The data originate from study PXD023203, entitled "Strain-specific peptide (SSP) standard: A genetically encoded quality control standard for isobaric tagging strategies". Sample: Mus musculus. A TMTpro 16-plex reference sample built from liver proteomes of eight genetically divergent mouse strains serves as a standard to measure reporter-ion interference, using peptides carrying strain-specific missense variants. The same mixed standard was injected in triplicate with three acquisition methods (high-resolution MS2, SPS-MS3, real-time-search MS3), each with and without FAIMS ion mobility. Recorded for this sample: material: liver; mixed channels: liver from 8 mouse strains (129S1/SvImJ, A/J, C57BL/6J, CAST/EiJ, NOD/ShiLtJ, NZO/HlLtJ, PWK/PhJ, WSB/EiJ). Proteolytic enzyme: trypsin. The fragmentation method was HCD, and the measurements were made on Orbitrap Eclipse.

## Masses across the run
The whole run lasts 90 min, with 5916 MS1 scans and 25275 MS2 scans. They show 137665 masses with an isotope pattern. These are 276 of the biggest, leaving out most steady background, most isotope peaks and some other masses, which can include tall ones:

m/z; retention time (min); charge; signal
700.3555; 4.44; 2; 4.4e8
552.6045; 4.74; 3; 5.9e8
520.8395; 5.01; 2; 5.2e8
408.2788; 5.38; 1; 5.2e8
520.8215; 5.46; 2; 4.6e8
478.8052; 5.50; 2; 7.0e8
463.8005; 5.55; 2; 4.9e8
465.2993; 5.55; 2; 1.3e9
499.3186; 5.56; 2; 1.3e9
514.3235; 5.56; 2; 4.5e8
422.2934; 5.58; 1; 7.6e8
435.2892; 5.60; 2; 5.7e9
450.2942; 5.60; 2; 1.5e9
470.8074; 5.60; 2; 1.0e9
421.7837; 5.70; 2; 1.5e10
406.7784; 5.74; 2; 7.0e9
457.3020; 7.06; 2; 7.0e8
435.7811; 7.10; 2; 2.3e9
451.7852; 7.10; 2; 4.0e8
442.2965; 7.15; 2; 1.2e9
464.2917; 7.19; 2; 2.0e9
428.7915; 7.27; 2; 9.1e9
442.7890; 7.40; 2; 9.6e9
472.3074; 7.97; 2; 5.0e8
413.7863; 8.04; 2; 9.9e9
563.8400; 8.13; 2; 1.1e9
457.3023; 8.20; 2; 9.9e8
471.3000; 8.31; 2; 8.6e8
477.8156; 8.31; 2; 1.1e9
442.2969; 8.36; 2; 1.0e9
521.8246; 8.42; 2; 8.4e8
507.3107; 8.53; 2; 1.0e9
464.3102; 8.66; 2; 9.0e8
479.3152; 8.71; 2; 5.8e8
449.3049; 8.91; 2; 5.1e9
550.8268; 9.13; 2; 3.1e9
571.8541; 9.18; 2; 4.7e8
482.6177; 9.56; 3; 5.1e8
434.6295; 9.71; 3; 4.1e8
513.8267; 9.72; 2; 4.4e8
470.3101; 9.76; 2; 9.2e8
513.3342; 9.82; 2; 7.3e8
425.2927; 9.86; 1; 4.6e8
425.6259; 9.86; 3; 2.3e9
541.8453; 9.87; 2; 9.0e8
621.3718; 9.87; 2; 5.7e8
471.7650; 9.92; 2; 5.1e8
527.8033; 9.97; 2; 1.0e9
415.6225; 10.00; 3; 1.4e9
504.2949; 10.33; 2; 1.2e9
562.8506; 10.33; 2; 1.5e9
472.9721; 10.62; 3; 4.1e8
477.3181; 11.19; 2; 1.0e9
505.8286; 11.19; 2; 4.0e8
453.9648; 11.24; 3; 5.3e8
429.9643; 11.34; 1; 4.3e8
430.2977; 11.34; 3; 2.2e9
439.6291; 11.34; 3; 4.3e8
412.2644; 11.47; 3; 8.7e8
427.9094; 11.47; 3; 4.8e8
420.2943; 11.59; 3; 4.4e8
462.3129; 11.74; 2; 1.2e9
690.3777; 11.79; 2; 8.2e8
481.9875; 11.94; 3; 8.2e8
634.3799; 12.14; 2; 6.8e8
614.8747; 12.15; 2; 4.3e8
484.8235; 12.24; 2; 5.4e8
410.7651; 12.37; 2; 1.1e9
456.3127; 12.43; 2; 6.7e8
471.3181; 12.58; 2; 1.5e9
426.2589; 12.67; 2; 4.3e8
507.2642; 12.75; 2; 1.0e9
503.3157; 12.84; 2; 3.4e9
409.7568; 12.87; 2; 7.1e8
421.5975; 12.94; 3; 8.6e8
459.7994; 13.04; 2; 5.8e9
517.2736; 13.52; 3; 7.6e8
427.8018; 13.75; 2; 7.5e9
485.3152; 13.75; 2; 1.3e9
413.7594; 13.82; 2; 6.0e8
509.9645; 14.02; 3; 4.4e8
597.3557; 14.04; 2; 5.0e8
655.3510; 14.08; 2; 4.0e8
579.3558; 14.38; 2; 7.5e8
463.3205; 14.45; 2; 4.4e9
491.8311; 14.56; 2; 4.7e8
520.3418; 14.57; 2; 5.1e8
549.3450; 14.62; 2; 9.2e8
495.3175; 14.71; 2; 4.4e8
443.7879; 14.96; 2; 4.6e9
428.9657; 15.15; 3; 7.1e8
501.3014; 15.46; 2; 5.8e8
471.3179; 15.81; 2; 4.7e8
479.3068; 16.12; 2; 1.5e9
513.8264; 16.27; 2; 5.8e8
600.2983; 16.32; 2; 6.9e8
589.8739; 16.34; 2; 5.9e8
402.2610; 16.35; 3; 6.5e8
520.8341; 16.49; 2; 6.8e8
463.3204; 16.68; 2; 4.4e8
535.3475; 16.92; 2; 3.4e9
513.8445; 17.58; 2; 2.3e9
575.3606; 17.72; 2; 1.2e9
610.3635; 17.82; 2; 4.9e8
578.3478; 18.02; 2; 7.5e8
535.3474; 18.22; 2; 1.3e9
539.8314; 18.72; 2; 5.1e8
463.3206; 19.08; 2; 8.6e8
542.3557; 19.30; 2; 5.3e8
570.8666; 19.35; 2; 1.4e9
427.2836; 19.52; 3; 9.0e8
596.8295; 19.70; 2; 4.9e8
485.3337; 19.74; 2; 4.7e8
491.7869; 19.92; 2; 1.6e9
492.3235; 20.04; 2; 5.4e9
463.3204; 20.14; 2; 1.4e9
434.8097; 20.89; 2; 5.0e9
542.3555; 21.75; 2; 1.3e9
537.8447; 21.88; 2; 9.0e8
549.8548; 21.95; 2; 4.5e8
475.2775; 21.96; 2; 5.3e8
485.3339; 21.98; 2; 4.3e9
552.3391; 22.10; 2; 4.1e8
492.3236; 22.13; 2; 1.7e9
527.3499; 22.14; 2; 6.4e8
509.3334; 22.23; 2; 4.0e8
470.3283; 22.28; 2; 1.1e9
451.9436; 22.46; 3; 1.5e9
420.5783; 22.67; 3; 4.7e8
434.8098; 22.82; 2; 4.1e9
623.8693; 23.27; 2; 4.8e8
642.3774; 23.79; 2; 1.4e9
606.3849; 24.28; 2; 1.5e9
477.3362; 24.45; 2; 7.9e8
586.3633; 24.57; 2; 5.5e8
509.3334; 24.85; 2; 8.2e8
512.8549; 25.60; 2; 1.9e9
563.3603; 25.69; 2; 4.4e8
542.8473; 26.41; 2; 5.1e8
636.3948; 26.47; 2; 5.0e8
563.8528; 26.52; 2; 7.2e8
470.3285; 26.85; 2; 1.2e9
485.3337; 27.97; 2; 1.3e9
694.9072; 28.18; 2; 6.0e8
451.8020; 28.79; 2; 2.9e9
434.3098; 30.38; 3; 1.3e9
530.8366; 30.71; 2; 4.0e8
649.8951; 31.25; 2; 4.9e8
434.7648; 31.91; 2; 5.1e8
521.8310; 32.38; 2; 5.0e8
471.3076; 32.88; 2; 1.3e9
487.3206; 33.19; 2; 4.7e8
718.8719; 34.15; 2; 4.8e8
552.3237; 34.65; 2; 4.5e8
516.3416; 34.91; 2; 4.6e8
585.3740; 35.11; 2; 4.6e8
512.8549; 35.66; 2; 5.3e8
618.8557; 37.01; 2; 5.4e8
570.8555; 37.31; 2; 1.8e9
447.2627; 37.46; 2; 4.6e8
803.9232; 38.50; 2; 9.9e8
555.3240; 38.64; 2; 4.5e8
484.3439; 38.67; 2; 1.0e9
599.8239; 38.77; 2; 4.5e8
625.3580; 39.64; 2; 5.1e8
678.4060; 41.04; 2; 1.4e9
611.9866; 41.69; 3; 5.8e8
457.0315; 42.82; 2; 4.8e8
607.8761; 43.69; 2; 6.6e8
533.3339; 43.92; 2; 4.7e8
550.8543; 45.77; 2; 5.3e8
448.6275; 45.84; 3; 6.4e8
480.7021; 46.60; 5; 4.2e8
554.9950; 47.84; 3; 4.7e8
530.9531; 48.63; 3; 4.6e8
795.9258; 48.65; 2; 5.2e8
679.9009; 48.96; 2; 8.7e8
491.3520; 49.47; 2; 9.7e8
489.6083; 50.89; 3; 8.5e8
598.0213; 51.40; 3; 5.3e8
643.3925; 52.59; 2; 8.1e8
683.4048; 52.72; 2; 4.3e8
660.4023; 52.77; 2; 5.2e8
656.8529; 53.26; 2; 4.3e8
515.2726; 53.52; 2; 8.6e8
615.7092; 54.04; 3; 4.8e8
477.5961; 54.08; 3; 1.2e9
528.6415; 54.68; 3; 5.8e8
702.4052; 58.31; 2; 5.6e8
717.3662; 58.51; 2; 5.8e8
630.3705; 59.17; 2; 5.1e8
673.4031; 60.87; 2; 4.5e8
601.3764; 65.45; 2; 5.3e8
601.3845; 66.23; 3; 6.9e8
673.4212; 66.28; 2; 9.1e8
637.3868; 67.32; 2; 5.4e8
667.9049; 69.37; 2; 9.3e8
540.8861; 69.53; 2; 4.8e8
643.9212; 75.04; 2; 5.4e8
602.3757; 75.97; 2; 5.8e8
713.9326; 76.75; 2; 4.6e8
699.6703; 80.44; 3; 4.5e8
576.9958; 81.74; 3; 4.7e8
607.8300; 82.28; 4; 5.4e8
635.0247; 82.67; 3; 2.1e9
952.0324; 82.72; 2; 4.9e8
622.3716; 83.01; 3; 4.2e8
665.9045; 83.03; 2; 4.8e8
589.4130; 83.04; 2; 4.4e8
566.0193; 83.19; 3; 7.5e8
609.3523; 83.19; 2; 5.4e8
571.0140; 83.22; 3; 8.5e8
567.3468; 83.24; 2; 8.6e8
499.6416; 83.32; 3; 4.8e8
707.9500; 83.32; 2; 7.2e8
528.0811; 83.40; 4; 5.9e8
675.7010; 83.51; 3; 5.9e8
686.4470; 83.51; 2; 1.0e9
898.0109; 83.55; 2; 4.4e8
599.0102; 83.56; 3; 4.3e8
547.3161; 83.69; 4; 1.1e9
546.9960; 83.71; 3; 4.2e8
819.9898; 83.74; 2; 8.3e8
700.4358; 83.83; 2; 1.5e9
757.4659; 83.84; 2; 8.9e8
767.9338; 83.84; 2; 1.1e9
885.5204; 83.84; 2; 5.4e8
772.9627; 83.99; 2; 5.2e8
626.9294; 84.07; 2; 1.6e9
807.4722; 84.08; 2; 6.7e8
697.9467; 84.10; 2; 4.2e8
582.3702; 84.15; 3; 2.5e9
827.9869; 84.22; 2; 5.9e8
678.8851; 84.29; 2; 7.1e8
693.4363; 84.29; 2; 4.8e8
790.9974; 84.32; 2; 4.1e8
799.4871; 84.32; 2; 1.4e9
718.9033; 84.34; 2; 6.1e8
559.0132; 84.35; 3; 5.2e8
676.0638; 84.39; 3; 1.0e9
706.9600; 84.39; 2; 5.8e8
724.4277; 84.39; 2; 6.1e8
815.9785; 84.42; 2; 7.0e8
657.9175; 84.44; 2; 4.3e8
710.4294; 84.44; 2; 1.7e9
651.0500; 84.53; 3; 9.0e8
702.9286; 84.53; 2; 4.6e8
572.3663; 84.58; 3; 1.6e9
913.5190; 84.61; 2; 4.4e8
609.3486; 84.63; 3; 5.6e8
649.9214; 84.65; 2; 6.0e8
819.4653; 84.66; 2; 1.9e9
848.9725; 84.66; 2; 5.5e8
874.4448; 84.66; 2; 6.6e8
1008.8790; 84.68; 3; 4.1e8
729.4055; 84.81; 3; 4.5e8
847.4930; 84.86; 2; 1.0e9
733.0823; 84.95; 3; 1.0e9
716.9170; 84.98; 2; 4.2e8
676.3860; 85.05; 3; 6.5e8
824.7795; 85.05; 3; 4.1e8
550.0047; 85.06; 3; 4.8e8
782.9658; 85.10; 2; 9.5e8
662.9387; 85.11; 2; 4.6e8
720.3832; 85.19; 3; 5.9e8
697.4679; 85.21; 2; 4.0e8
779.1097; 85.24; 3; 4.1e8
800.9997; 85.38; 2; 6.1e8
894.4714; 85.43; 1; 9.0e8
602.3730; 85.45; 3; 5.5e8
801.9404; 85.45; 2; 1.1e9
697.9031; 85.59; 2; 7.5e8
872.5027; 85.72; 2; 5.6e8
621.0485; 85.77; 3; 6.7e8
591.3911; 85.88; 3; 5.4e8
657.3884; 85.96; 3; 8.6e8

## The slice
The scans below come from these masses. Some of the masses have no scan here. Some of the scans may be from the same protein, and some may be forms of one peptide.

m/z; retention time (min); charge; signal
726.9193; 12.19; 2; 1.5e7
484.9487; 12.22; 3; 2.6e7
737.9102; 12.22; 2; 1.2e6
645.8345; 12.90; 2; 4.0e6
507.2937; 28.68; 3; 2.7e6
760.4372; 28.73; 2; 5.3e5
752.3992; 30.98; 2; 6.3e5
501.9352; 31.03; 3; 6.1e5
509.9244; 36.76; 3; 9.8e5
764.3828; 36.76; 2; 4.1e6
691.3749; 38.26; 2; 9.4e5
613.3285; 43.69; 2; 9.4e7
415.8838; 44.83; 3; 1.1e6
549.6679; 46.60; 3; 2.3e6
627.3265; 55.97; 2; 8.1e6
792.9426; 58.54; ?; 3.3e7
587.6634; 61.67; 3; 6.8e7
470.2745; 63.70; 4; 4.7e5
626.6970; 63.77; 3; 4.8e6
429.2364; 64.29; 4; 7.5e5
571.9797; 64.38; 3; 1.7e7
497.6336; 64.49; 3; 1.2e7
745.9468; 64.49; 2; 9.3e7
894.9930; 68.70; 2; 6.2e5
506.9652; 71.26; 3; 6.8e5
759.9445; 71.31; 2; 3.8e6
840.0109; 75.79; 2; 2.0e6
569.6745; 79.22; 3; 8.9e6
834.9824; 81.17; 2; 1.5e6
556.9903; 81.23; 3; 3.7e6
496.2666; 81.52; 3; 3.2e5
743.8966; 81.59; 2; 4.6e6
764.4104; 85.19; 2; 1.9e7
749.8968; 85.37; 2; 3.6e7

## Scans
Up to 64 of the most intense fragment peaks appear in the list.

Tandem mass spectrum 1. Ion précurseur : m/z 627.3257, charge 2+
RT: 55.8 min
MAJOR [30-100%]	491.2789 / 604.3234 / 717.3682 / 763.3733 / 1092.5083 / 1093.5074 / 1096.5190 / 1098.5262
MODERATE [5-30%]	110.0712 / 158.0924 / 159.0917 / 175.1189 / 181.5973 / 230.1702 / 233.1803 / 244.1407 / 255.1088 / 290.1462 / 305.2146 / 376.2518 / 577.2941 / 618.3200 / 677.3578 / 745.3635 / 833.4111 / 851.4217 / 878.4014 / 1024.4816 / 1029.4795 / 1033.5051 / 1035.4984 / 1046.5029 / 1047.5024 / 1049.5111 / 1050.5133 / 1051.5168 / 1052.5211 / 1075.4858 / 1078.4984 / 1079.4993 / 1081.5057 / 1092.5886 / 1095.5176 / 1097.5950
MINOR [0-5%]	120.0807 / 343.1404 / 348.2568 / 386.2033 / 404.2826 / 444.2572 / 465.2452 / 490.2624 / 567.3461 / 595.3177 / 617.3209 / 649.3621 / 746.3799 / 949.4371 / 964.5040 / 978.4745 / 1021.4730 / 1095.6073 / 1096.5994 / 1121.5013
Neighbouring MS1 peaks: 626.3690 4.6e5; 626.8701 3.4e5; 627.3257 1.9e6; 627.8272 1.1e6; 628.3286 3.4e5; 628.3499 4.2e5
ID: (+304.21)-ADWSSLS(+27.99)R (0.90)
Ions assigned: y1-NH3 158.09 | imm. W 159.09 | y1 175.12 | y2 290.15 | whole tag 305.21 | a1 348.26 | b1 376.25 | y3-NH3 386.20 | y4 490.26 | b2 491.28 | y5 577.29 | precursor-H2O^2+ 618.32 | a3 649.36 | b3 677.36 | y6-H2O 745.36 | b4-H2O 746.38 | y6 763.37 | b5-H2O 833.41 | b5 851.42 | y7 878.40 | b6 964.50

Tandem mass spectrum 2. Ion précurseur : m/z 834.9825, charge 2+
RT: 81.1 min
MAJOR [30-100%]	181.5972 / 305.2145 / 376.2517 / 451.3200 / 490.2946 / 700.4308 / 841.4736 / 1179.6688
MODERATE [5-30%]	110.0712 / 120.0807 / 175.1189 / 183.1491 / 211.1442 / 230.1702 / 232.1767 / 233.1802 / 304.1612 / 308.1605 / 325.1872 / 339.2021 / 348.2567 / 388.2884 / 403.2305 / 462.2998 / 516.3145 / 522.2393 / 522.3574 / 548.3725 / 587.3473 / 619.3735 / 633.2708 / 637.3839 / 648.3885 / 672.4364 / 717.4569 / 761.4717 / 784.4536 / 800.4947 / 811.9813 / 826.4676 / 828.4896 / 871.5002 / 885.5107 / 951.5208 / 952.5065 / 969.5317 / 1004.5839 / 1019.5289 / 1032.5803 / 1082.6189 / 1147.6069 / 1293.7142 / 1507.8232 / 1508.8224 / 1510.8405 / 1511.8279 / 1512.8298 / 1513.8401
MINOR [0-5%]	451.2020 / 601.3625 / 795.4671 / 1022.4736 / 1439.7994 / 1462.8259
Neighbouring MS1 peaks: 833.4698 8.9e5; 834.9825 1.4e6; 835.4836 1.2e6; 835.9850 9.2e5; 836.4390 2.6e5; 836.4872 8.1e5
ID: (+304.21)-ANPIQGFS(+27.99)AK(+304.21) (0.90)
Ions assigned: imm. F 120.08 | internal PI-CO 183.15 | internal PI 211.14 | whole tag 305.21 | internal NPI 325.19 | internal PIQ 339.20 | a1 348.26 | b1 376.25 | y1 451.32 | a2 462.30 | b2 490.29 | y2 522.36 | b3 587.35 | y3-H2O 619.37 | y3 637.38 | a4 672.44 | b4 700.43 | y4 784.45 | a5 800.49 | precursor-NH3^2+ 826.47 | b5 828.49 | y5 841.47 | b6 885.51 | y6-H2O 951.52 | y6-NH3 952.51 | y6 969.53 | a7 1004.58 | b7 1032.58 | y7 1082.62 | b8 1147.61 | y8 1179.67 | y9 1293.71

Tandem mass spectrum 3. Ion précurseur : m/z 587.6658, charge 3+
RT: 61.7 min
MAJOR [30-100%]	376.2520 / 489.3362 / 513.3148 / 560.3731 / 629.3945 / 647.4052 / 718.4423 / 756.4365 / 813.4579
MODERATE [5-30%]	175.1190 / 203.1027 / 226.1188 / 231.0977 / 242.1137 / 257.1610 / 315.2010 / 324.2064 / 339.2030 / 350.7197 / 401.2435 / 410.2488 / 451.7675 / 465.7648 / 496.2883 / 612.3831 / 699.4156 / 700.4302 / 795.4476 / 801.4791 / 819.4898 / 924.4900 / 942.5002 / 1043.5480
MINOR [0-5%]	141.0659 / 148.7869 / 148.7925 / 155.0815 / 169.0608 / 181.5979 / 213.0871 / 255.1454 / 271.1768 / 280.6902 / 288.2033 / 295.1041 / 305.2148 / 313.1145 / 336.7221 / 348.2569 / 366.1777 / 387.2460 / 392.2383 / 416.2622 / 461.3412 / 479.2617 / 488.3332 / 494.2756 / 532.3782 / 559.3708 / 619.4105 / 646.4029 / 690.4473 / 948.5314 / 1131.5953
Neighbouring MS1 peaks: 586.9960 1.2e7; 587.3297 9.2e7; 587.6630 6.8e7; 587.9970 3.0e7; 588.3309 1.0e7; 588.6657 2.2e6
ID: (+304.21)-AIASATEGGSVPQIR (0.99)
Ions assigned: y1 175.12 | internal TE-CO 203.10 | internal TE-H2O 213.09 | internal PQ 226.12 | internal TE 231.10 | y4^2+ 257.16 | y2-NH3 271.18 | y2 288.20 | whole tag 305.21 | internal PQI 339.20 | a1 348.26 | b1 376.25 | y3 416.26 | a2 461.34 | b2 489.34 | y4-NH3 496.29 | y4 513.31 | a3 532.38 | b3 560.37 | y5 612.38 | a4 619.41 | b4-H2O 629.39 | b4 647.41 | a5 690.45 | y6 699.42 | b5-H2O 700.43 | b5 718.44 | y7 756.44 | y8-H2O 795.45 | b6-H2O 801.48 | y8 813.46 | b6 819.49 | y9-H2O 924.49 | y9 942.50 | b7 948.53 | y10 1043.55 | b10-H2O 1131.60

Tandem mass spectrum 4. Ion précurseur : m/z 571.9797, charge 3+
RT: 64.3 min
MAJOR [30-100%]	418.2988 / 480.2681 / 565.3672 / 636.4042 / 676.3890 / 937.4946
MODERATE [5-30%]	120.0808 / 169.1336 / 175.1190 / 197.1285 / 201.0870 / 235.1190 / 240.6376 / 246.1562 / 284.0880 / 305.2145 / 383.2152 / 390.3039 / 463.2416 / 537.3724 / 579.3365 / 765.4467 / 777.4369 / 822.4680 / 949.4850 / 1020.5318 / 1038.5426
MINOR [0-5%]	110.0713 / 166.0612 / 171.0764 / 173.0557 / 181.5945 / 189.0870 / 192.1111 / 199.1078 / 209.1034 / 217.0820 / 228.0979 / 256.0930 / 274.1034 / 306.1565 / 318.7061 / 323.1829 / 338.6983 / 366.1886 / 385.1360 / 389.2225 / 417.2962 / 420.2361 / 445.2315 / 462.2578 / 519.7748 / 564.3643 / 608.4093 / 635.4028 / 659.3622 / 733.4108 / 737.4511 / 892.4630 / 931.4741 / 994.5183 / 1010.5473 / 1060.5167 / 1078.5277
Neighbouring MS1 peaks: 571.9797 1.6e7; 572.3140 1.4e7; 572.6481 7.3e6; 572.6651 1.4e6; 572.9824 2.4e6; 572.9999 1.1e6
ID: (+304.21)-LFAEGDTPVPHAR (0.99)
Ions assigned: imm. H 110.07 | imm. F 120.08 | internal PV-CO 169.13 | internal GD 173.06 | y1 175.12 | internal DT-CO 189.09 | y3^2+ 192.11 | internal PV 197.13 | internal TP 199.11 | internal AE 201.09 | internal HA 209.10 | internal DT 217.08 | internal PH 235.12 | y4^2+ 240.64 | y2 246.16 | internal GDT-H2O 256.09 | internal GDT 274.10 | whole tag 305.21 | internal PHA 306.16 | y6^2+ 338.70 | y3-NH3 366.19 | y3 383.22 | y7^2+ 389.22 | a1 390.30 | b1 418.30 | y4-H2O 462.26 | y4-NH3 463.24 | y4 480.27 | a2 537.37 | b2 565.37 | y5 579.34 | a3 608.41 | b3 636.40 | y6-NH3 659.36 | y6 676.39 | a4 737.45 | b4 765.45 | y7 777.44 | b5 822.47 | y8 892.46 | y9-H2O 931.47 | b6 937.49 | y9 949.49 | a7 1010.55 | b7-H2O 1020.53 | b7 1038.54 | y10-H2O 1060.52 | y10 1078.53

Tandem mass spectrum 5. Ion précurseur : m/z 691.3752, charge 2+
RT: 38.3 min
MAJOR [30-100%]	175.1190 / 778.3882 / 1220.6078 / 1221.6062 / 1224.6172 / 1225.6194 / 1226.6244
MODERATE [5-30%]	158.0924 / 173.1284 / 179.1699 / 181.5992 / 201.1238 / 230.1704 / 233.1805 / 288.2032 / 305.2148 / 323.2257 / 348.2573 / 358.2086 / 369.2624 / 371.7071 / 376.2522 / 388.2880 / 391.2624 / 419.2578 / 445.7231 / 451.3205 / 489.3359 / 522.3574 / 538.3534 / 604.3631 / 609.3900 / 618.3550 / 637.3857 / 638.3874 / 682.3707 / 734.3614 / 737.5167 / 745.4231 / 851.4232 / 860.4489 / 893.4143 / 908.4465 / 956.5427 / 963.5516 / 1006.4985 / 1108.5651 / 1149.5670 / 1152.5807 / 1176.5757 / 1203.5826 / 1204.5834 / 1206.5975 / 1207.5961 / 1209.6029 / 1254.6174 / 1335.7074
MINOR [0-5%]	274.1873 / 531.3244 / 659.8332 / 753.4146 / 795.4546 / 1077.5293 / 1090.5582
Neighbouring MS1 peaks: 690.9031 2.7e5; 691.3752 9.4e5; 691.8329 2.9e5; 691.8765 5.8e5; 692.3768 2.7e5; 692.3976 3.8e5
ID: (+304.21)-ALDC(+57.02)SGVTVR (0.99)
Ions assigned: y1-NH3 158.09 | y1 175.12 | y2 274.19 | whole tag 305.21 | a1 348.26 | y3-NH3 358.21 | b1 376.25 | b2 489.34 | y5 531.32 | b3 604.36 | y6 618.36 | precursor-H2O^2+ 682.37 | y7 778.39 | b5 851.42 | y8 893.41 | b6 908.45 | y9 1006.50 | b8-H2O 1090.56 | b8 1108.57

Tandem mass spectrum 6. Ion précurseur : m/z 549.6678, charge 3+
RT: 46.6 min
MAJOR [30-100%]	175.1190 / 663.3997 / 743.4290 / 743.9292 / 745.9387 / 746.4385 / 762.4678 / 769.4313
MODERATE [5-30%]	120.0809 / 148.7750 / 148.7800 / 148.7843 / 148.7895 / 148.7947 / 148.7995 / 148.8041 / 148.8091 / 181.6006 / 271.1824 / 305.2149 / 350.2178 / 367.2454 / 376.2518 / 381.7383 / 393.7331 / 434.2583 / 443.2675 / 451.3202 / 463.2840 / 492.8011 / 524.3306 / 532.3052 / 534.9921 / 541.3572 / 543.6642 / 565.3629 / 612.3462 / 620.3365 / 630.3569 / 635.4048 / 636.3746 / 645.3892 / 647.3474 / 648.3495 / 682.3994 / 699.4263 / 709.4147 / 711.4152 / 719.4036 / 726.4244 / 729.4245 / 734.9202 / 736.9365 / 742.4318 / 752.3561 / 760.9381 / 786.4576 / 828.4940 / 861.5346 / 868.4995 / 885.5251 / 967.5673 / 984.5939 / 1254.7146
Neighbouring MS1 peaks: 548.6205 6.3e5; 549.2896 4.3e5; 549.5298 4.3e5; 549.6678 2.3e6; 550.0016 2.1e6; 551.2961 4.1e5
ID: (+304.21)-ASSIVVSGTPIRR (0.99)
Ions assigned: y1 175.12 | y4^2+ 271.18 | whole tag 305.21 | y6^2+ 350.22 | internal PIR 367.25 | b1 376.25 | y7^2+ 393.73 | y8-H2O^2+ 434.26 | y8^2+ 443.27 | b2 463.28 | y9^2+ 492.80 | y4-NH3 524.33 | b3-H2O 532.31 | y4 541.36 | precursor-H2O^3+ 543.66 | a4 635.40 | y12^2+ 636.37 | b4-H2O 645.39 | b4 663.40 | y6-NH3 682.40 | y6 699.43 | b12^2+ 736.94 | b5 762.47 | y7-NH3 769.43 | y7 786.46 | b6 861.53 | y8-NH3 868.50 | y8 885.53 | y9-NH3 967.57 | y9 984.59 | y12-NH3 1254.71

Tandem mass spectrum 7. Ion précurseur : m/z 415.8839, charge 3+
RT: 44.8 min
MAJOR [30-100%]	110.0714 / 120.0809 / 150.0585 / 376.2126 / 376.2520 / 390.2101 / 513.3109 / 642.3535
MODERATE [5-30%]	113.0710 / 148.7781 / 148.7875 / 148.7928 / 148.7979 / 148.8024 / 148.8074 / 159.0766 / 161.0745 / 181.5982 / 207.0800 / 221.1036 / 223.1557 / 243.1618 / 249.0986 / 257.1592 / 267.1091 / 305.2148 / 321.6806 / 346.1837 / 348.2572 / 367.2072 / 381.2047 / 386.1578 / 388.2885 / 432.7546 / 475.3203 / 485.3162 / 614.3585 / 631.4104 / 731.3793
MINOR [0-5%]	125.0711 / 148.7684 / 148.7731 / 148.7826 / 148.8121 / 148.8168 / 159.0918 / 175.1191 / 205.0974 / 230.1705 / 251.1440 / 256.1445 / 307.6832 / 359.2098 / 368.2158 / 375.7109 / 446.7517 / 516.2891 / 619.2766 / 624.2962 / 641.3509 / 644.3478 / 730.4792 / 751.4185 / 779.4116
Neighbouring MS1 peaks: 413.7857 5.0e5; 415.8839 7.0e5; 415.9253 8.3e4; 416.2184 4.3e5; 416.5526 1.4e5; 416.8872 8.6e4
ID: (+304.21)-AHEHIFGM (0.99)
Ions assigned: imm. H 110.07 | imm. F 120.08 | y1 150.06 | internal FG 205.10 | y2 207.08 | internal HE-H2O 249.10 | b2^2+ 257.16 | internal HE 267.11 | whole tag 305.21 | b3^2+ 321.68 | a1 348.26 | b1 376.25 | b4-H2O^2+ 381.20 | b4^2+ 390.21 | b5^2+ 446.75 | a2 485.32 | b2 513.31 | a3 614.36 | b3 642.35 | a4 751.42 | b4 779.41

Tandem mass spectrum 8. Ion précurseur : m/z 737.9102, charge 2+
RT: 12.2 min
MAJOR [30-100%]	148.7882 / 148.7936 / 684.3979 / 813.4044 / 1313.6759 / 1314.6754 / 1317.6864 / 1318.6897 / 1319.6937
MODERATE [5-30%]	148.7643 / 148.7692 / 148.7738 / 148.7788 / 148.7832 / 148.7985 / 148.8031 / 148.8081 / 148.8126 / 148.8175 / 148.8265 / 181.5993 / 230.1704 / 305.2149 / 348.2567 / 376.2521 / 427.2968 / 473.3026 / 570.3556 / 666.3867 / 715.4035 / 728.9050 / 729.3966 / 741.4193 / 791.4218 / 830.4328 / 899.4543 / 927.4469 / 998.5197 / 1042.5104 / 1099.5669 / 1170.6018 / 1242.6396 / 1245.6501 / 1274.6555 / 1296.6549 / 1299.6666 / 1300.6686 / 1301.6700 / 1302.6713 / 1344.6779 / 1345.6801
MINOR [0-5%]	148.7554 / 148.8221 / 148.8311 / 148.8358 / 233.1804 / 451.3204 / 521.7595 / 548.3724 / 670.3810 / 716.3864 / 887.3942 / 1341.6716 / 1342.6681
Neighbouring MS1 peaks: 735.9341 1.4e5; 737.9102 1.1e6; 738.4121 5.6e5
ID: (+304.21)-ATAQDNPK(+304.21) + a sodium ion in place of a proton (+21.982 Da) (site open) (0.40)
Ions assigned: whole tag 305.21 | a1 348.26 | b1 376.25 | y1 451.32 | y2 548.37 | precursor-H2O^2+ 728.91 | precursor-NH3^2+ 729.40 | b5 813.40 | a6 899.45 | b6 927.45 | y6 998.52 | y7 1099.57

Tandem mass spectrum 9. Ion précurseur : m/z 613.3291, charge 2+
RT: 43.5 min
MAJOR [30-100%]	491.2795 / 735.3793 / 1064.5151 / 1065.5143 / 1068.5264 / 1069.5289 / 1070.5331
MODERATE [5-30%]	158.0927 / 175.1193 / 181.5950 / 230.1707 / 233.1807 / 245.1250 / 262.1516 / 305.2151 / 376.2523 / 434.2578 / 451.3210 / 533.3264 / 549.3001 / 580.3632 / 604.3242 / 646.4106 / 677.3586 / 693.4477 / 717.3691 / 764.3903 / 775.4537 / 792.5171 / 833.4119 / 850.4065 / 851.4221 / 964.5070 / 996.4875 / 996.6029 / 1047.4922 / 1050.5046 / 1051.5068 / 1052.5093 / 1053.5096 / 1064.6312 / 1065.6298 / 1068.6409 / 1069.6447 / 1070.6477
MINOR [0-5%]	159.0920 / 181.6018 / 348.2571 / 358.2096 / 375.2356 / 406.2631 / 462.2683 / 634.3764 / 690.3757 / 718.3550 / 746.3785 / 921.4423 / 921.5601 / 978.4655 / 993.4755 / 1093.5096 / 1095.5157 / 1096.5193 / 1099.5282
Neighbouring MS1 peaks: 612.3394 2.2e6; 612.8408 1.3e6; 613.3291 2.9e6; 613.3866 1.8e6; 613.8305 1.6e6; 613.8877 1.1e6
Relative to scan 1, the neutral mass is about 27.99 Da lighter. The peaks in common include scan 1's b1, b2, b3, b5, b6 and y1. Shifted by that mass: scan 1's y2 to 262.15, y4 to 462.27, y5 to 549.30, y6 to 735.38, y7 to 850.41.
ID: (+304.21)-ADWSSLSR (0.99)
Ions assigned: y1-NH3 158.09 | imm. W 159.09 | y1 175.12 | y2-NH3 245.13 | y2 262.15 | whole tag 305.22 | a1 348.26 | y3-NH3 358.21 | y3 375.24 | b1 376.25 | y4 462.27 | b2 491.28 | y5 549.30 | precursor-H2O^2+ 604.32 | b3 677.36 | y6-H2O 717.37 | y6-NH3 718.36 | y6 735.38 | b4-H2O 746.38 | b4 764.39 | b5-H2O 833.41 | y7 850.41 | b5 851.42 | b6 964.51

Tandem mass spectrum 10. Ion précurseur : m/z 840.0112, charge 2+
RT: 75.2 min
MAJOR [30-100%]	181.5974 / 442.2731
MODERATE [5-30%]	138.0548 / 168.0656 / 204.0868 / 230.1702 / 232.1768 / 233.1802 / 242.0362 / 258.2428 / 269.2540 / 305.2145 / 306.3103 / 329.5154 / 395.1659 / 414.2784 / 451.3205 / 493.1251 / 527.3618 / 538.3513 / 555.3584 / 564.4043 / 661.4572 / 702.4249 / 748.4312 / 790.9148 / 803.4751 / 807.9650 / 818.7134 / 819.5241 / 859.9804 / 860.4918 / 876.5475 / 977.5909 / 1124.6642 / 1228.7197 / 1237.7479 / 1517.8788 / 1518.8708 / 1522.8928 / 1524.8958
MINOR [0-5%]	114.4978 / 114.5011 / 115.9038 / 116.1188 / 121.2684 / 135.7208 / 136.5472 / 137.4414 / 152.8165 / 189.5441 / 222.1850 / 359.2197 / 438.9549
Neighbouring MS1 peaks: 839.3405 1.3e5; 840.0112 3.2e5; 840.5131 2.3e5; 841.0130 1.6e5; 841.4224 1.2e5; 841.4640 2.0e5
ID: (+304.21)-HLFTGPALSK(+304.21) (0.99)
Ions assigned: whole tag 305.21 | a1 414.28 | b1 442.27 | y1 451.32 | a2 527.36 | y2 538.35 | b2 555.36 | b3 702.42 | b4 803.48 | y5 819.52 | b5 860.49 | y6 876.55 | y7 977.59 | y8 1124.66 | y9 1237.75

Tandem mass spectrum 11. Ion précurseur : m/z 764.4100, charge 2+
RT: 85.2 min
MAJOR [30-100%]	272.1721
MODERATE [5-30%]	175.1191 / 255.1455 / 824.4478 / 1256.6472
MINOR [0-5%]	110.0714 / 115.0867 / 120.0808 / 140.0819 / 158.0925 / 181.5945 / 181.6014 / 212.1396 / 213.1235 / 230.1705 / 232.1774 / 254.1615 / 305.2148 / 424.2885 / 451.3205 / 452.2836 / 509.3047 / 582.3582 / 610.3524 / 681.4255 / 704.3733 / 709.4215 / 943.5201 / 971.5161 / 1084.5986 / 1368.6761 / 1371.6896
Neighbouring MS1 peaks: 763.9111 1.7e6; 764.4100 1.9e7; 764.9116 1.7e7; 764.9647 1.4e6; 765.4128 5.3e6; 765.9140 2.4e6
ID: (+304.21)-FGTVDFLGDPR (0.99)
Ions assigned: imm. F 120.08 | y1-NH3 158.09 | y1 175.12 | y2-H2O 254.16 | y2-NH3 255.15 | y2 272.17 | whole tag 305.21 | a1 424.29 | b1 452.28 | b2 509.30 | a3 582.36 | b3 610.35 | a4 681.43 | y6 704.37 | b4 709.42 | b5 824.45 | a6 943.52 | b6 971.52 | b7 1084.60 | b9 1256.65

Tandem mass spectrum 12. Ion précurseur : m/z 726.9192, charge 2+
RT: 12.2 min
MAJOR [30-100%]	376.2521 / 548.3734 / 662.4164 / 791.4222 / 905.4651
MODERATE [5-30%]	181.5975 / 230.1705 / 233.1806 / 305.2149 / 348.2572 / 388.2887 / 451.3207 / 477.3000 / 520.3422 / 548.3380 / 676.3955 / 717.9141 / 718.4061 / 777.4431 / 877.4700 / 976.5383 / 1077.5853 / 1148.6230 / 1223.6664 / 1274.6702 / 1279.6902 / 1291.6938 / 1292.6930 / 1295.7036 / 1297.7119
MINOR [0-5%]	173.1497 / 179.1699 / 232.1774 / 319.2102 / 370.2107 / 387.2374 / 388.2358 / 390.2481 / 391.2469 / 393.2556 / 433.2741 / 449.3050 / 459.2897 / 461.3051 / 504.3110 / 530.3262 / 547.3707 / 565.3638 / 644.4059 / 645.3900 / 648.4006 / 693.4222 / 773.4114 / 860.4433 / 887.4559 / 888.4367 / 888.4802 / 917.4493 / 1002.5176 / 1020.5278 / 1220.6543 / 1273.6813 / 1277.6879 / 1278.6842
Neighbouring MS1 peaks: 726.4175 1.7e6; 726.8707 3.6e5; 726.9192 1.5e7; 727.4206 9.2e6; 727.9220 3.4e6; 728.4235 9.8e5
ID: (+304.21)-ATAQDNPK(+304.21) (0.99)
Ions assigned: whole tag 305.21 | a1 348.26 | b1 376.25 | a2 449.31 | y1 451.32 | b2-H2O 459.29 | b2 477.30 | a3 520.34 | b3-H2O 530.33 | b3 548.34 | y2 548.37 | y3-H2O 644.41 | y3-NH3 645.39 | a4 648.40 | y3 662.42 | b4 676.40 | precursor-H2O^2+ 717.91 | precursor-NH3^2+ 718.41 | b5-H2O 773.41 | y4 777.44 | b5 791.42 | a6 877.47 | b6-H2O 887.46 | b6-NH3 888.44 | y5-NH3 888.48 | b6 905.47 | y6 976.54 | b7 1002.52 | y7 1077.59

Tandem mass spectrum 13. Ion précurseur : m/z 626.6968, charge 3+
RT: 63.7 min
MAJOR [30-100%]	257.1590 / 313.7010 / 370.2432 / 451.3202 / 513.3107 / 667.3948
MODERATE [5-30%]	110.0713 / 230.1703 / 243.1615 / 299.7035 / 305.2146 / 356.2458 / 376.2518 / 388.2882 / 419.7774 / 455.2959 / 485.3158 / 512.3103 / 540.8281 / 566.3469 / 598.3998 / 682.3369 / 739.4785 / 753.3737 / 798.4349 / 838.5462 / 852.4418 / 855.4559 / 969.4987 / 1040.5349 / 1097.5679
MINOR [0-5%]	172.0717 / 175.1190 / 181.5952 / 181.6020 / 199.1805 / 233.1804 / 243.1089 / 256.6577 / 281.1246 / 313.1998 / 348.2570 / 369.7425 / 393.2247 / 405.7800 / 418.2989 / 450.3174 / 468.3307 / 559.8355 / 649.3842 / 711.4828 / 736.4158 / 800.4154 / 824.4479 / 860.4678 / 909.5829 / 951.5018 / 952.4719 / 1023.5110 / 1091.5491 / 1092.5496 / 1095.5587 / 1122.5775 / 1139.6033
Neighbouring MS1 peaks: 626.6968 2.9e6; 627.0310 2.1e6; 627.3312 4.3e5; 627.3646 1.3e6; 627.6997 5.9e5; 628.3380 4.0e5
ID: (+304.21)-AHLIVANGMTDK(+304.21) (0.99)
Ions assigned: imm. H 110.07 | internal NG 172.07 | internal ANG 243.11 | b2^2+ 257.16 | whole tag 305.21 | b3^2+ 313.70 | a1 348.26 | b4^2+ 370.24 | b1 376.25 | b5^2+ 419.78 | y1 451.32 | b6^2+ 455.30 | a2 485.32 | b2 513.31 | b8^2+ 540.83 | y2 566.35 | a3 598.40 | y3-H2O 649.38 | y3 667.39 | a4 711.48 | b4 739.48 | y4 798.43 | b5 838.55 | y5 855.46 | b6 909.58 | y6-NH3 952.47 | y6 969.50 | y7-NH3 1023.51 | y7 1040.53 | y8-NH3 1122.58 | y8 1139.60

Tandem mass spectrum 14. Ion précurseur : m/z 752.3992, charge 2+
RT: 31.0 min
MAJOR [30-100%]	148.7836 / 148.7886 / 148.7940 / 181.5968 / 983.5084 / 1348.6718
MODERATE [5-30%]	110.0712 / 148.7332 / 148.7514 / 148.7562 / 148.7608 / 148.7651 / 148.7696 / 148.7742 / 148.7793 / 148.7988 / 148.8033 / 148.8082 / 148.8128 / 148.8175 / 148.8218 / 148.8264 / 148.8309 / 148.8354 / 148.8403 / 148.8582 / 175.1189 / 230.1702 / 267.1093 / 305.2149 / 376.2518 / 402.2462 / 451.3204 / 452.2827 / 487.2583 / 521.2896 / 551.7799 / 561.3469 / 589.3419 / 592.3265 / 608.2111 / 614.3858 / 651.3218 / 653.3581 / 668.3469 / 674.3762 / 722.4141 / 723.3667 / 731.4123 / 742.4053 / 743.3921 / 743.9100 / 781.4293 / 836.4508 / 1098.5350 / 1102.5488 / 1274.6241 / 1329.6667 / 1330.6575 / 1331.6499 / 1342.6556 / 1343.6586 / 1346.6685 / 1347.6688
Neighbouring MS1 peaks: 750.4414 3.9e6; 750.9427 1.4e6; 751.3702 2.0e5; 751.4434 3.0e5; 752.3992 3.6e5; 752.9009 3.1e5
ID: (+304.21)-ESAMLGAHLDR (0.98)
Ions assigned: imm. H 110.07 | y1 175.12 | whole tag 305.21 | b2 521.29 | b3 592.33 | y6-NH3 651.32 | y6 668.35 | b4 723.37 | precursor-H2O^2+ 743.39 | y7 781.43 | b5 836.45 | y9 983.51 | b10 1329.67

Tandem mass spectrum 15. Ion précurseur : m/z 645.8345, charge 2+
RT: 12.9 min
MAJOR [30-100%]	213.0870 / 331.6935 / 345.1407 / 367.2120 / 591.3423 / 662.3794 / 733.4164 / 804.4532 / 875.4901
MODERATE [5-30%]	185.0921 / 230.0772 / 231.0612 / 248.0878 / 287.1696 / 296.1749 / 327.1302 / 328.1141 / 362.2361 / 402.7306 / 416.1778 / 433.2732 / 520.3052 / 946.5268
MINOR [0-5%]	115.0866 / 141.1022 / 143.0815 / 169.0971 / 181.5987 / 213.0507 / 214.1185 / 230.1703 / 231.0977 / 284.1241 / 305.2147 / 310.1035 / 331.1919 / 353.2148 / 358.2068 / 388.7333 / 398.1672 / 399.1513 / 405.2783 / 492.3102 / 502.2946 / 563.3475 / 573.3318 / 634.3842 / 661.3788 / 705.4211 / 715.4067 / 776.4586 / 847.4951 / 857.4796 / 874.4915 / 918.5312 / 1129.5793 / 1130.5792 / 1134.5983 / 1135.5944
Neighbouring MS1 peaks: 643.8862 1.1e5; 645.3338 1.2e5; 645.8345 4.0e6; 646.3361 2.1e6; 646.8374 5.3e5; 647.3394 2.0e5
ID: (+304.21)-GASAAAAAAPDN (0.99)
Ions assigned: internal AA-CO 115.09 | internal AP-CO 141.10 | internal AA 143.08 | internal AP 169.10 | internal PD-CO 185.09 | internal PD 213.09 | internal AAA 214.12 | y2-H2O 230.08 | y2-NH3 231.06 | y2 248.09 | internal APD 284.12 | whole tag 305.21 | y3-H2O 327.13 | y3-NH3 328.11 | y3 345.14 | b1 362.24 | y4-H2O 398.17 | y4-NH3 399.15 | a2 405.28 | y4 416.18 | b2 433.27 | a3 492.31 | b3-H2O 502.29 | b3 520.31 | a4 563.35 | b4-H2O 573.33 | b4 591.34 | a5 634.38 | b5 662.38 | a6 705.42 | b6-H2O 715.41 | b6 733.42 | a7 776.46 | b7 804.45 | a8 847.50 | b8-H2O 857.48 | b8 875.49 | a9 918.53 | b9 946.53

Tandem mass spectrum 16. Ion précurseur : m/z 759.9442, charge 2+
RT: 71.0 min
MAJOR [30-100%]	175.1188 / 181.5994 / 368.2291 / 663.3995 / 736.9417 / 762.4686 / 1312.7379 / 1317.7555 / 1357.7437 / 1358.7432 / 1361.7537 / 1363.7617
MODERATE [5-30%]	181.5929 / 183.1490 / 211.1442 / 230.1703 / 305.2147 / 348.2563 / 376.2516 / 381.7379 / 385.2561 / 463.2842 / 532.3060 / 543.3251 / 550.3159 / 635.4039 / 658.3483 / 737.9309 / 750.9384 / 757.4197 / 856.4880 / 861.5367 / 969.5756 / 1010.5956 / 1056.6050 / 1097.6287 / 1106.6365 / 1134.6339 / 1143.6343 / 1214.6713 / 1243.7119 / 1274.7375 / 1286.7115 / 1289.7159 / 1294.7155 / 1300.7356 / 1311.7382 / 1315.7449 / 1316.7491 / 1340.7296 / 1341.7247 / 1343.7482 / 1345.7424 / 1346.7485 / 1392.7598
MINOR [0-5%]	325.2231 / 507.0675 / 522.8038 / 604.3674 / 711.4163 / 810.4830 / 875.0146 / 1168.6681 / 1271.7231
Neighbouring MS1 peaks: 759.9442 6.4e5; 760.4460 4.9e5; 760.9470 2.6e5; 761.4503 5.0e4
Compared with scan 6, the neutral mass is about 128.11 Da lighter. Shared peaks include that scan's b1, b2, b4, b5, b6 and y1. Shifted by that mass: scan 6's y7 to 658.35 (y6 here), y8 to 757.42 (y7 here), y9 to 856.49 (y8 here).
ID: (+304.21)-ASSIVVS(+27.99)GTPIR (0.85); alternatively (+304.21)-ASSIVVSGT(+27.99)PIR (0.05)
Ions assigned (first sequence): y1 175.12 | whole tag 305.21 | a1 348.26 | y3-NH3 368.23 | b1 376.25 | y3 385.26 | b2 463.28 | b3-H2O 532.31 | y5 543.33 | b3 550.32 | a4 635.40 | y6 658.35 | b4 663.40 | precursor-H2O^2+ 750.94 | y7 757.42 | b5 762.47 | y8 856.49 | b6 861.54 | y9 969.58 | y10 1056.61 | a9 1106.64 | b9 1134.63 | y11 1143.63

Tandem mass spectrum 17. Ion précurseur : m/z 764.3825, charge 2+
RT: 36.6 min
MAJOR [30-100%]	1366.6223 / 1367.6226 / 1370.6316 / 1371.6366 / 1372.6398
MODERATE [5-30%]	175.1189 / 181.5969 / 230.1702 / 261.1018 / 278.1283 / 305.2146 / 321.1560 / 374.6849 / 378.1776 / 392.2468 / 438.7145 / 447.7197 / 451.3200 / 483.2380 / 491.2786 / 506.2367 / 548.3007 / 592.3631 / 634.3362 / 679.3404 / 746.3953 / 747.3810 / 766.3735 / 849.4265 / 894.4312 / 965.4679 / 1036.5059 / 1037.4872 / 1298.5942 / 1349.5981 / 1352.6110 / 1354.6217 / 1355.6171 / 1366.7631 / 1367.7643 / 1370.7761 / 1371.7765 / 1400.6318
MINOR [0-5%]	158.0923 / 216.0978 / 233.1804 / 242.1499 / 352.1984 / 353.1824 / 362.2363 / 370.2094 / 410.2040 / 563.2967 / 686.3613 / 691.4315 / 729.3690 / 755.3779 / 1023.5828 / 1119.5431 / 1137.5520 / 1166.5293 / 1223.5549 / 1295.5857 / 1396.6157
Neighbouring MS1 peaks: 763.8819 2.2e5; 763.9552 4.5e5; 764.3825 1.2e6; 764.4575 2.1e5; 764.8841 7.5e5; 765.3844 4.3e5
ID: (+304.21)-GEGMSQAATICR (0.99)
Ions assigned: y1-NH3 158.09 | y1 175.12 | y2-NH3 261.10 | y2 278.13 | whole tag 305.21 | b1 362.24 | b2 491.28 | b3 548.30 | y5 563.30 | y6 634.34 | b4 679.34 | precursor-H2O^2+ 755.38 | b5 766.37 | y8 849.43 | b6 894.43 | b7 965.47 | b8 1036.51 | y10 1037.49 | b9-H2O 1119.54 | b9 1137.55 | y11 1166.53

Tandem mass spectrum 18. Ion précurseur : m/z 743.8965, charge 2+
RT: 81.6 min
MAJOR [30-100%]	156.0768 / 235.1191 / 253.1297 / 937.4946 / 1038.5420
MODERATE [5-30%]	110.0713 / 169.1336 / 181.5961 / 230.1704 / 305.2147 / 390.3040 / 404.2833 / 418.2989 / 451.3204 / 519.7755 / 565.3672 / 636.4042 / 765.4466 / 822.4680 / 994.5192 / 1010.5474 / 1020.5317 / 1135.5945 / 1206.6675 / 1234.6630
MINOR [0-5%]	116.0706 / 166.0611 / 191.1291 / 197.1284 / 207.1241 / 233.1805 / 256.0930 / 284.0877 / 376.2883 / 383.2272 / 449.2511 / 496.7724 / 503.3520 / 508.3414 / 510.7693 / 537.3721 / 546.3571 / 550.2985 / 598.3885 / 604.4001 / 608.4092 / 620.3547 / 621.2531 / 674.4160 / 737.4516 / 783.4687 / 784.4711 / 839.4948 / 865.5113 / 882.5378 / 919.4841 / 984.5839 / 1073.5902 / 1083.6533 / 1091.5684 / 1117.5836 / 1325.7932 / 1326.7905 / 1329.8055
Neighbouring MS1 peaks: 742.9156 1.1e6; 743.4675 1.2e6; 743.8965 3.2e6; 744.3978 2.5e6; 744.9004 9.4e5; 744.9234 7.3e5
Against scan 4, this peptide measures about 227.14 Da lighter. Recurring here: that scan's b1, b2, b3, b4, b5, b6 and b7. Moved by the same mass: scan 4's y3 to 156.08 (y1 here), y4 to 253.13 (y2 here), y6 to 449.25 (y4 here), y7 to 550.30 (y5 here).
ID: (+304.21)-LFAEGDTPVPH (0.99)
Ions assigned: imm. H 110.07 | y1 156.08 | internal PV-CO 169.13 | internal PV 197.13 | y2-H2O 235.12 | y2 253.13 | whole tag 305.21 | a1 390.30 | b1 418.30 | y4 449.25 | a2 537.37 | y5 550.30 | b2 565.37 | a3 608.41 | b3 636.40 | a4 737.45 | b4 765.45 | b5 822.47 | b6-H2O 919.48 | b6 937.49 | a7 1010.55 | b7-H2O 1020.53 | b7 1038.54 | b8-H2O 1117.58 | b8 1135.59 | a9 1206.67 | b9 1234.66

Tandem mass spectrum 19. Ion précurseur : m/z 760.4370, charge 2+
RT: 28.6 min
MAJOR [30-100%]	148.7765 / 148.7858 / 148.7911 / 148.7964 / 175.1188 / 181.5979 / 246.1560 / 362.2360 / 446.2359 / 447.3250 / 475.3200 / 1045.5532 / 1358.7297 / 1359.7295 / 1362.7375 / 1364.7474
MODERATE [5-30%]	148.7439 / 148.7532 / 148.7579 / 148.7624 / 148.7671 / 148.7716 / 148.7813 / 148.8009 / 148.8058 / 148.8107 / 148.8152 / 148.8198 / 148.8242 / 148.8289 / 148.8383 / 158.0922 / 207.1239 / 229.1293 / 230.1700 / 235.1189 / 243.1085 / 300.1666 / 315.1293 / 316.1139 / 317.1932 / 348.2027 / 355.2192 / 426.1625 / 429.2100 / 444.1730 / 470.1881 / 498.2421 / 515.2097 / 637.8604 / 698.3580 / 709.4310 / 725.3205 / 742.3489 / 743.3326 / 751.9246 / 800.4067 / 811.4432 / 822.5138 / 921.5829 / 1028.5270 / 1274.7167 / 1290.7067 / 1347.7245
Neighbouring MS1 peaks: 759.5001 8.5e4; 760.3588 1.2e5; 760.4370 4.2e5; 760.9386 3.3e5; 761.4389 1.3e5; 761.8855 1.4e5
ID: (+304.21)-GIPHLVTHDAR (0.99)
Ions assigned: y1-NH3 158.09 | y1 175.12 | y2-NH3 229.13 | y2 246.16 | internal IPH 348.20 | b1 362.24 | a2 447.33 | b2 475.32 | y4 498.24 | b9^2+ 637.86 | y6 698.36 | b4 709.43 | precursor-NH3^2+ 751.92 | y7 811.44 | b5 822.51 | b6 921.58 | y9-NH3 1028.53 | y9 1045.55 | b9 1274.72

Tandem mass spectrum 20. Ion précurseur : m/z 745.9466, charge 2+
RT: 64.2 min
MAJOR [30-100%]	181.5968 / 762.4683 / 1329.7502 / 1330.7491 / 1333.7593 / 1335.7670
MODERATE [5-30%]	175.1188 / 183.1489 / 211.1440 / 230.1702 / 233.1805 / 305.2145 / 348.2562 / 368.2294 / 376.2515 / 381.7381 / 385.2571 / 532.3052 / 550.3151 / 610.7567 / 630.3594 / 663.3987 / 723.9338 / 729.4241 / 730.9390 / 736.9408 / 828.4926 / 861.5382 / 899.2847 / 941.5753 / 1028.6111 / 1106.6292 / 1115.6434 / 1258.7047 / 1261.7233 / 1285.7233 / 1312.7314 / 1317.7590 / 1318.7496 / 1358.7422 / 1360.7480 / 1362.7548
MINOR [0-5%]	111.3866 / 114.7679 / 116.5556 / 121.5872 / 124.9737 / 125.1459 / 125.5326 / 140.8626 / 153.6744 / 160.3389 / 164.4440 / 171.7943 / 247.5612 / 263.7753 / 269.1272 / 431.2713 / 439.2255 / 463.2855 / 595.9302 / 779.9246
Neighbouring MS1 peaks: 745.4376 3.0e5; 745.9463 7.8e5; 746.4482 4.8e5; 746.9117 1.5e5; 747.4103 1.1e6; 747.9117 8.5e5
Compared with scan 16, the neutral mass is about 28.00 Da lighter. Shared peaks include scan 16's b1, b2, b3, b4, b5, b6, y1 and y3. Shifted by that mass: scan 16's b9 to 1106.63, y6 to 630.36, y7 to 729.42, y8 to 828.49, y9 to 941.58.
ID: (+304.21)-ASSIVVSGTPIR (0.99)
Ions assigned: y1 175.12 | whole tag 305.21 | a1 348.26 | y3-NH3 368.23 | b1 376.25 | y3 385.26 | b2 463.29 | b3-H2O 532.31 | b3 550.32 | y6 630.36 | b4 663.40 | y7 729.42 | precursor-H2O^2+ 736.94 | b5 762.47 | y8 828.49 | b6 861.54 | y9 941.58 | y10 1028.61 | b9 1106.63 | y11 1115.64

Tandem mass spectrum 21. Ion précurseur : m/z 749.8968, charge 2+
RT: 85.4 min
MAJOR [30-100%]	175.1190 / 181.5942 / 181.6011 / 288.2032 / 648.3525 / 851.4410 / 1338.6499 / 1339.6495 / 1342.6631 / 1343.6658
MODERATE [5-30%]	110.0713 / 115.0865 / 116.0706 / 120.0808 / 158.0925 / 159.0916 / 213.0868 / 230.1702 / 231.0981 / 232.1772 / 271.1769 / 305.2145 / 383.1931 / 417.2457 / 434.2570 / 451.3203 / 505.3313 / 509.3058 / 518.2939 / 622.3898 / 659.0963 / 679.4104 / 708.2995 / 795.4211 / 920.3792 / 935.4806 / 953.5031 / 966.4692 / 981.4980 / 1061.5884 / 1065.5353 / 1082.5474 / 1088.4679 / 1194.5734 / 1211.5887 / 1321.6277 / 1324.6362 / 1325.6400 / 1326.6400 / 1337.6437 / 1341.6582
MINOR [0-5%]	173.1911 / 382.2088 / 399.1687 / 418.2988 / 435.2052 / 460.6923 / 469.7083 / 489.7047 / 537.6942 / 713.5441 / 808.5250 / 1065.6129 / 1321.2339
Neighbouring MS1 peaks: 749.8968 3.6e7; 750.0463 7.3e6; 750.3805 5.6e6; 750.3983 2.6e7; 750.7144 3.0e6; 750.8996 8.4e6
ID: (+304.21)-EVDFWTELR (0.99)
Ions assigned: imm. F 120.08 | y1-NH3 158.09 | imm. W 159.09 | y1 175.12 | internal TE-H2O 213.09 | internal TE 231.10 | y2-NH3 271.18 | y2 288.20 | whole tag 305.21 | y3 417.25 | b1 434.26 | internal FWT 435.21 | a2 505.33 | y4 518.29 | b3 648.35 | b4 795.42 | y6 851.44 | a5 953.50 | y7 966.47 | b5 981.50 | y8 1065.54 | b6 1082.55 | b7 1211.59

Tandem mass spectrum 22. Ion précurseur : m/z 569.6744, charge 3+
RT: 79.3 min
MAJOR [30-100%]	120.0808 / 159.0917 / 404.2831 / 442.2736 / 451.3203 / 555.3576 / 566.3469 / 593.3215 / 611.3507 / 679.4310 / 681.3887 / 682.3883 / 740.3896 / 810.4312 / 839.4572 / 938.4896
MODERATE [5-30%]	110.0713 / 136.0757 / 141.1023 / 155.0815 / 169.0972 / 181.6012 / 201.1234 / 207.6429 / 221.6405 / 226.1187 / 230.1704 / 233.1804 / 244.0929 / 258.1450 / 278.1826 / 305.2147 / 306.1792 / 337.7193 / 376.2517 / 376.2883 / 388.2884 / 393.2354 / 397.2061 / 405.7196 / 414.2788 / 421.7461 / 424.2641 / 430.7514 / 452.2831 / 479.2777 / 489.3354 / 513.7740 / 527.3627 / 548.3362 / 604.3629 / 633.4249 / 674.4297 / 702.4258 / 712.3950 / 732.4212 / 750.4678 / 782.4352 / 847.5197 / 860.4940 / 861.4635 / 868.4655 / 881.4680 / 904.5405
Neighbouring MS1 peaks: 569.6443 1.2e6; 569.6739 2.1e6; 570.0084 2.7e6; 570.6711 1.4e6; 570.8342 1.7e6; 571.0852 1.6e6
Against scan 10, this peptide measures about 27.99 Da heavier. Recurring here: scan 10's b1, b2, b3, b5 and y1. Moved by the same mass: that scan's y2 to 566.35, y5 to 847.52, y6 to 904.54.
ID: (+304.21)-HLFTGPALS(+27.99)K(+304.21) (0.90)
Ions assigned: imm. H 110.07 | imm. F 120.08 | internal PA-CO 141.10 | internal GP 155.08 | internal PA 169.10 | b1^2+ 221.64 | internal GPA 226.12 | b2^2+ 278.18 | whole tag 305.21 | b4-H2O^2+ 393.24 | internal PALS(+27.99) 397.21 | a1 414.28 | b5-H2O^2+ 421.75 | y5^2+ 424.26 | b5^2+ 430.75 | b1 442.27 | y1 451.32 | b6^2+ 479.28 | a2 527.36 | y2-H2O 548.34 | b2 555.36 | y2 566.35 | a3 674.43 | y3 679.43 | b3 702.43 | y4 750.47 | y5 847.52 | b5 860.49 | y6 904.54

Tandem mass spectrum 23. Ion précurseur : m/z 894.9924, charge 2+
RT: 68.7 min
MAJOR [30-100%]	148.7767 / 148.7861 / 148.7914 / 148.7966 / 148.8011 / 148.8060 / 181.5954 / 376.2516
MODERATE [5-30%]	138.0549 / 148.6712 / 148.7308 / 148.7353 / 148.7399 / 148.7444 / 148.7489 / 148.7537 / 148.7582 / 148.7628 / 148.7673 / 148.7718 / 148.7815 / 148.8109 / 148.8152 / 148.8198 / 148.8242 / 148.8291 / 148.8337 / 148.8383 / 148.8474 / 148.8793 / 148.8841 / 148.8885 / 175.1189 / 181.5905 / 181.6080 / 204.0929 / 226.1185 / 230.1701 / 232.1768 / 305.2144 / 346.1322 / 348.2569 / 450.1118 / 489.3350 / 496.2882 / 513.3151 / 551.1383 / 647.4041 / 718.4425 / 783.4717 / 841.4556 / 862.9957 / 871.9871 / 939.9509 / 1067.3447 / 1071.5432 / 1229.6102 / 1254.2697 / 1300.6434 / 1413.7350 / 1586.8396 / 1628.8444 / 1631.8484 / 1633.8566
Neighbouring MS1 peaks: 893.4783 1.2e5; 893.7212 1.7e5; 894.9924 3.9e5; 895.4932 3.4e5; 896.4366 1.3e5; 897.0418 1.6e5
Relative to scan 3, this peptide measures about 27.99 Da heavier. Shared peaks include that scan's b1, b2, b4, b5, y1 and y4. Shifted by that mass: scan 3's y8 to 841.46, y10 to 1071.54.
ID: (+304.21)-AIASATEGGS(+27.99)VPQIR (0.80)
Ions assigned: y1 175.12 | whole tag 305.21 | a1 348.26 | b1 376.25 | b2 489.34 | y4-NH3 496.29 | y4 513.32 | b4 647.40 | b5 718.44 | y8 841.46 | y10 1071.54 | y12 1229.61 | y13 1300.64 | y14 1413.74

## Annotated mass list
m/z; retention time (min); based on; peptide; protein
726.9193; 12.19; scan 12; (+304.21)-ATAQDNPK(+304.21); Aifm1
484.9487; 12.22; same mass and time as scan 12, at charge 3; (+304.21)-ATAQDNPK(+304.21); Aifm1
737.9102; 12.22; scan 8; (+304.21)-ATAQDNPK(+304.21) + a sodium ion in place of a proton (+21.982 Da) (site open) (only a guess); Aifm1, if the peptide is right
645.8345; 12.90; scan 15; (+304.21)-GASAAAAAAPDN; Sephs2
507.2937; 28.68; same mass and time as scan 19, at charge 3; (+304.21)-GIPHLVTHDAR; Rps4x
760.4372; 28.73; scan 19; (+304.21)-GIPHLVTHDAR; Rps4x
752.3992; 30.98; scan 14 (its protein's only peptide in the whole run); (+304.21)-ESAMLGAHLDR; Tmem74 (rests on one peptide)
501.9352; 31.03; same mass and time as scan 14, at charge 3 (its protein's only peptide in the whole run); (+304.21)-ESAMLGAHLDR; Tmem74 (rests on one peptide)
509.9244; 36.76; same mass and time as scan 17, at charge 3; (+304.21)-GEGMSQAATICR; Fah
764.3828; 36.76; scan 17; (+304.21)-GEGMSQAATICR; Fah
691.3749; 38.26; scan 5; (+304.21)-ALDC(+57.02)SGVTVR; Naprt
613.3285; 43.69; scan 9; (+304.21)-ADWSSLSR; Cox4i1
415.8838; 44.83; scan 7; (+304.21)-AHEHIFGM; Fah
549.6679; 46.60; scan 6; (+304.21)-ASSIVVSGTPIRR; Fah
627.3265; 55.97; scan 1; (+304.21)-ADWSSLS(+27.99)R; Cox4i1
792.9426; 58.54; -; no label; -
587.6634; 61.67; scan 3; (+304.21)-AIASATEGGSVPQIR; Aifm1
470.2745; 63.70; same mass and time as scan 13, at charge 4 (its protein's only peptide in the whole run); (+304.21)-AHLIVANGMTDK(+304.21); Elovl2 (rests on one peptide)
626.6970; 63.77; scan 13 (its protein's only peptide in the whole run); (+304.21)-AHLIVANGMTDK(+304.21); Elovl2 (rests on one peptide)
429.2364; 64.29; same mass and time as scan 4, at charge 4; (+304.21)-LFAEGDTPVPHAR; Qprt
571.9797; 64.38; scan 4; (+304.21)-LFAEGDTPVPHAR; Qprt
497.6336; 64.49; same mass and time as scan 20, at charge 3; (+304.21)-ASSIVVSGTPIR; Fah
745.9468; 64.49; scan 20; (+304.21)-ASSIVVSGTPIR; Fah
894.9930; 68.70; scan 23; (+304.21)-AIASATEGGS(+27.99)VPQIR (uncertain); Aifm1, if the peptide is right
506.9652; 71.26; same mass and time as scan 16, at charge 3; (+304.21)-ASSIVVS(+27.99)GTPIR (site uncertain); Fah
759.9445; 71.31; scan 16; (+304.21)-ASSIVVS(+27.99)GTPIR (site uncertain); Fah
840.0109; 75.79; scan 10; (+304.21)-HLFTGPALSK(+304.21); Fah
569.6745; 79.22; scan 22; (+304.21)-HLFTGPALS(+27.99)K(+304.21); Fah
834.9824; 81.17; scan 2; (+304.21)-ANPIQGFS(+27.99)AK(+304.21); Cox4i1
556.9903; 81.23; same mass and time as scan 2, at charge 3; (+304.21)-ANPIQGFS(+27.99)AK(+304.21); Cox4i1
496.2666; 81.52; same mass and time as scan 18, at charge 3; (+304.21)-LFAEGDTPVPH; Qprt
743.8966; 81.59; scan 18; (+304.21)-LFAEGDTPVPH; Qprt
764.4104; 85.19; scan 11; (+304.21)-FGTVDFLGDPR; Ces1
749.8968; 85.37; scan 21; (+304.21)-EVDFWTELR; Ces1

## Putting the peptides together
- Scans 1, 2 and 9: 2 peptides of Cytochrome c oxidase subunit 4 isoform 1, mitochondrial (Cox4i1, P19783). These scans cover residues 68-75 and 150-159 of its 169 residues.
- Scans 3 and 12: 2 peptides of Apoptosis-inducing factor 1, mitochondrial (Aifm1, Q9Z0X1). These scans cover residues 112-126 and 510-517 of its 612 residues. Scans 8 and 23 may belong here too.
- Scans 4 and 18: 2 peptides of Nicotinate-nucleotide pyrophosphorylase [carboxylating] (Qprt, Q91X91). These scans cover residues 285-297 of its 299 residues.
- Scans 6, 7, 10, 16, 17, 20 and 22: 5 peptides of Fumarylacetoacetase (Fah, P35505). These scans cover residues 48-57, 163-175, 221-228 and 305-316 of its 419 residues.
- Scans 11 and 21: 2 peptides of Liver carboxylesterase 1 (Ces1, Q8VCC2). These scans cover residues 302-312 and 541-549 of its 565 residues.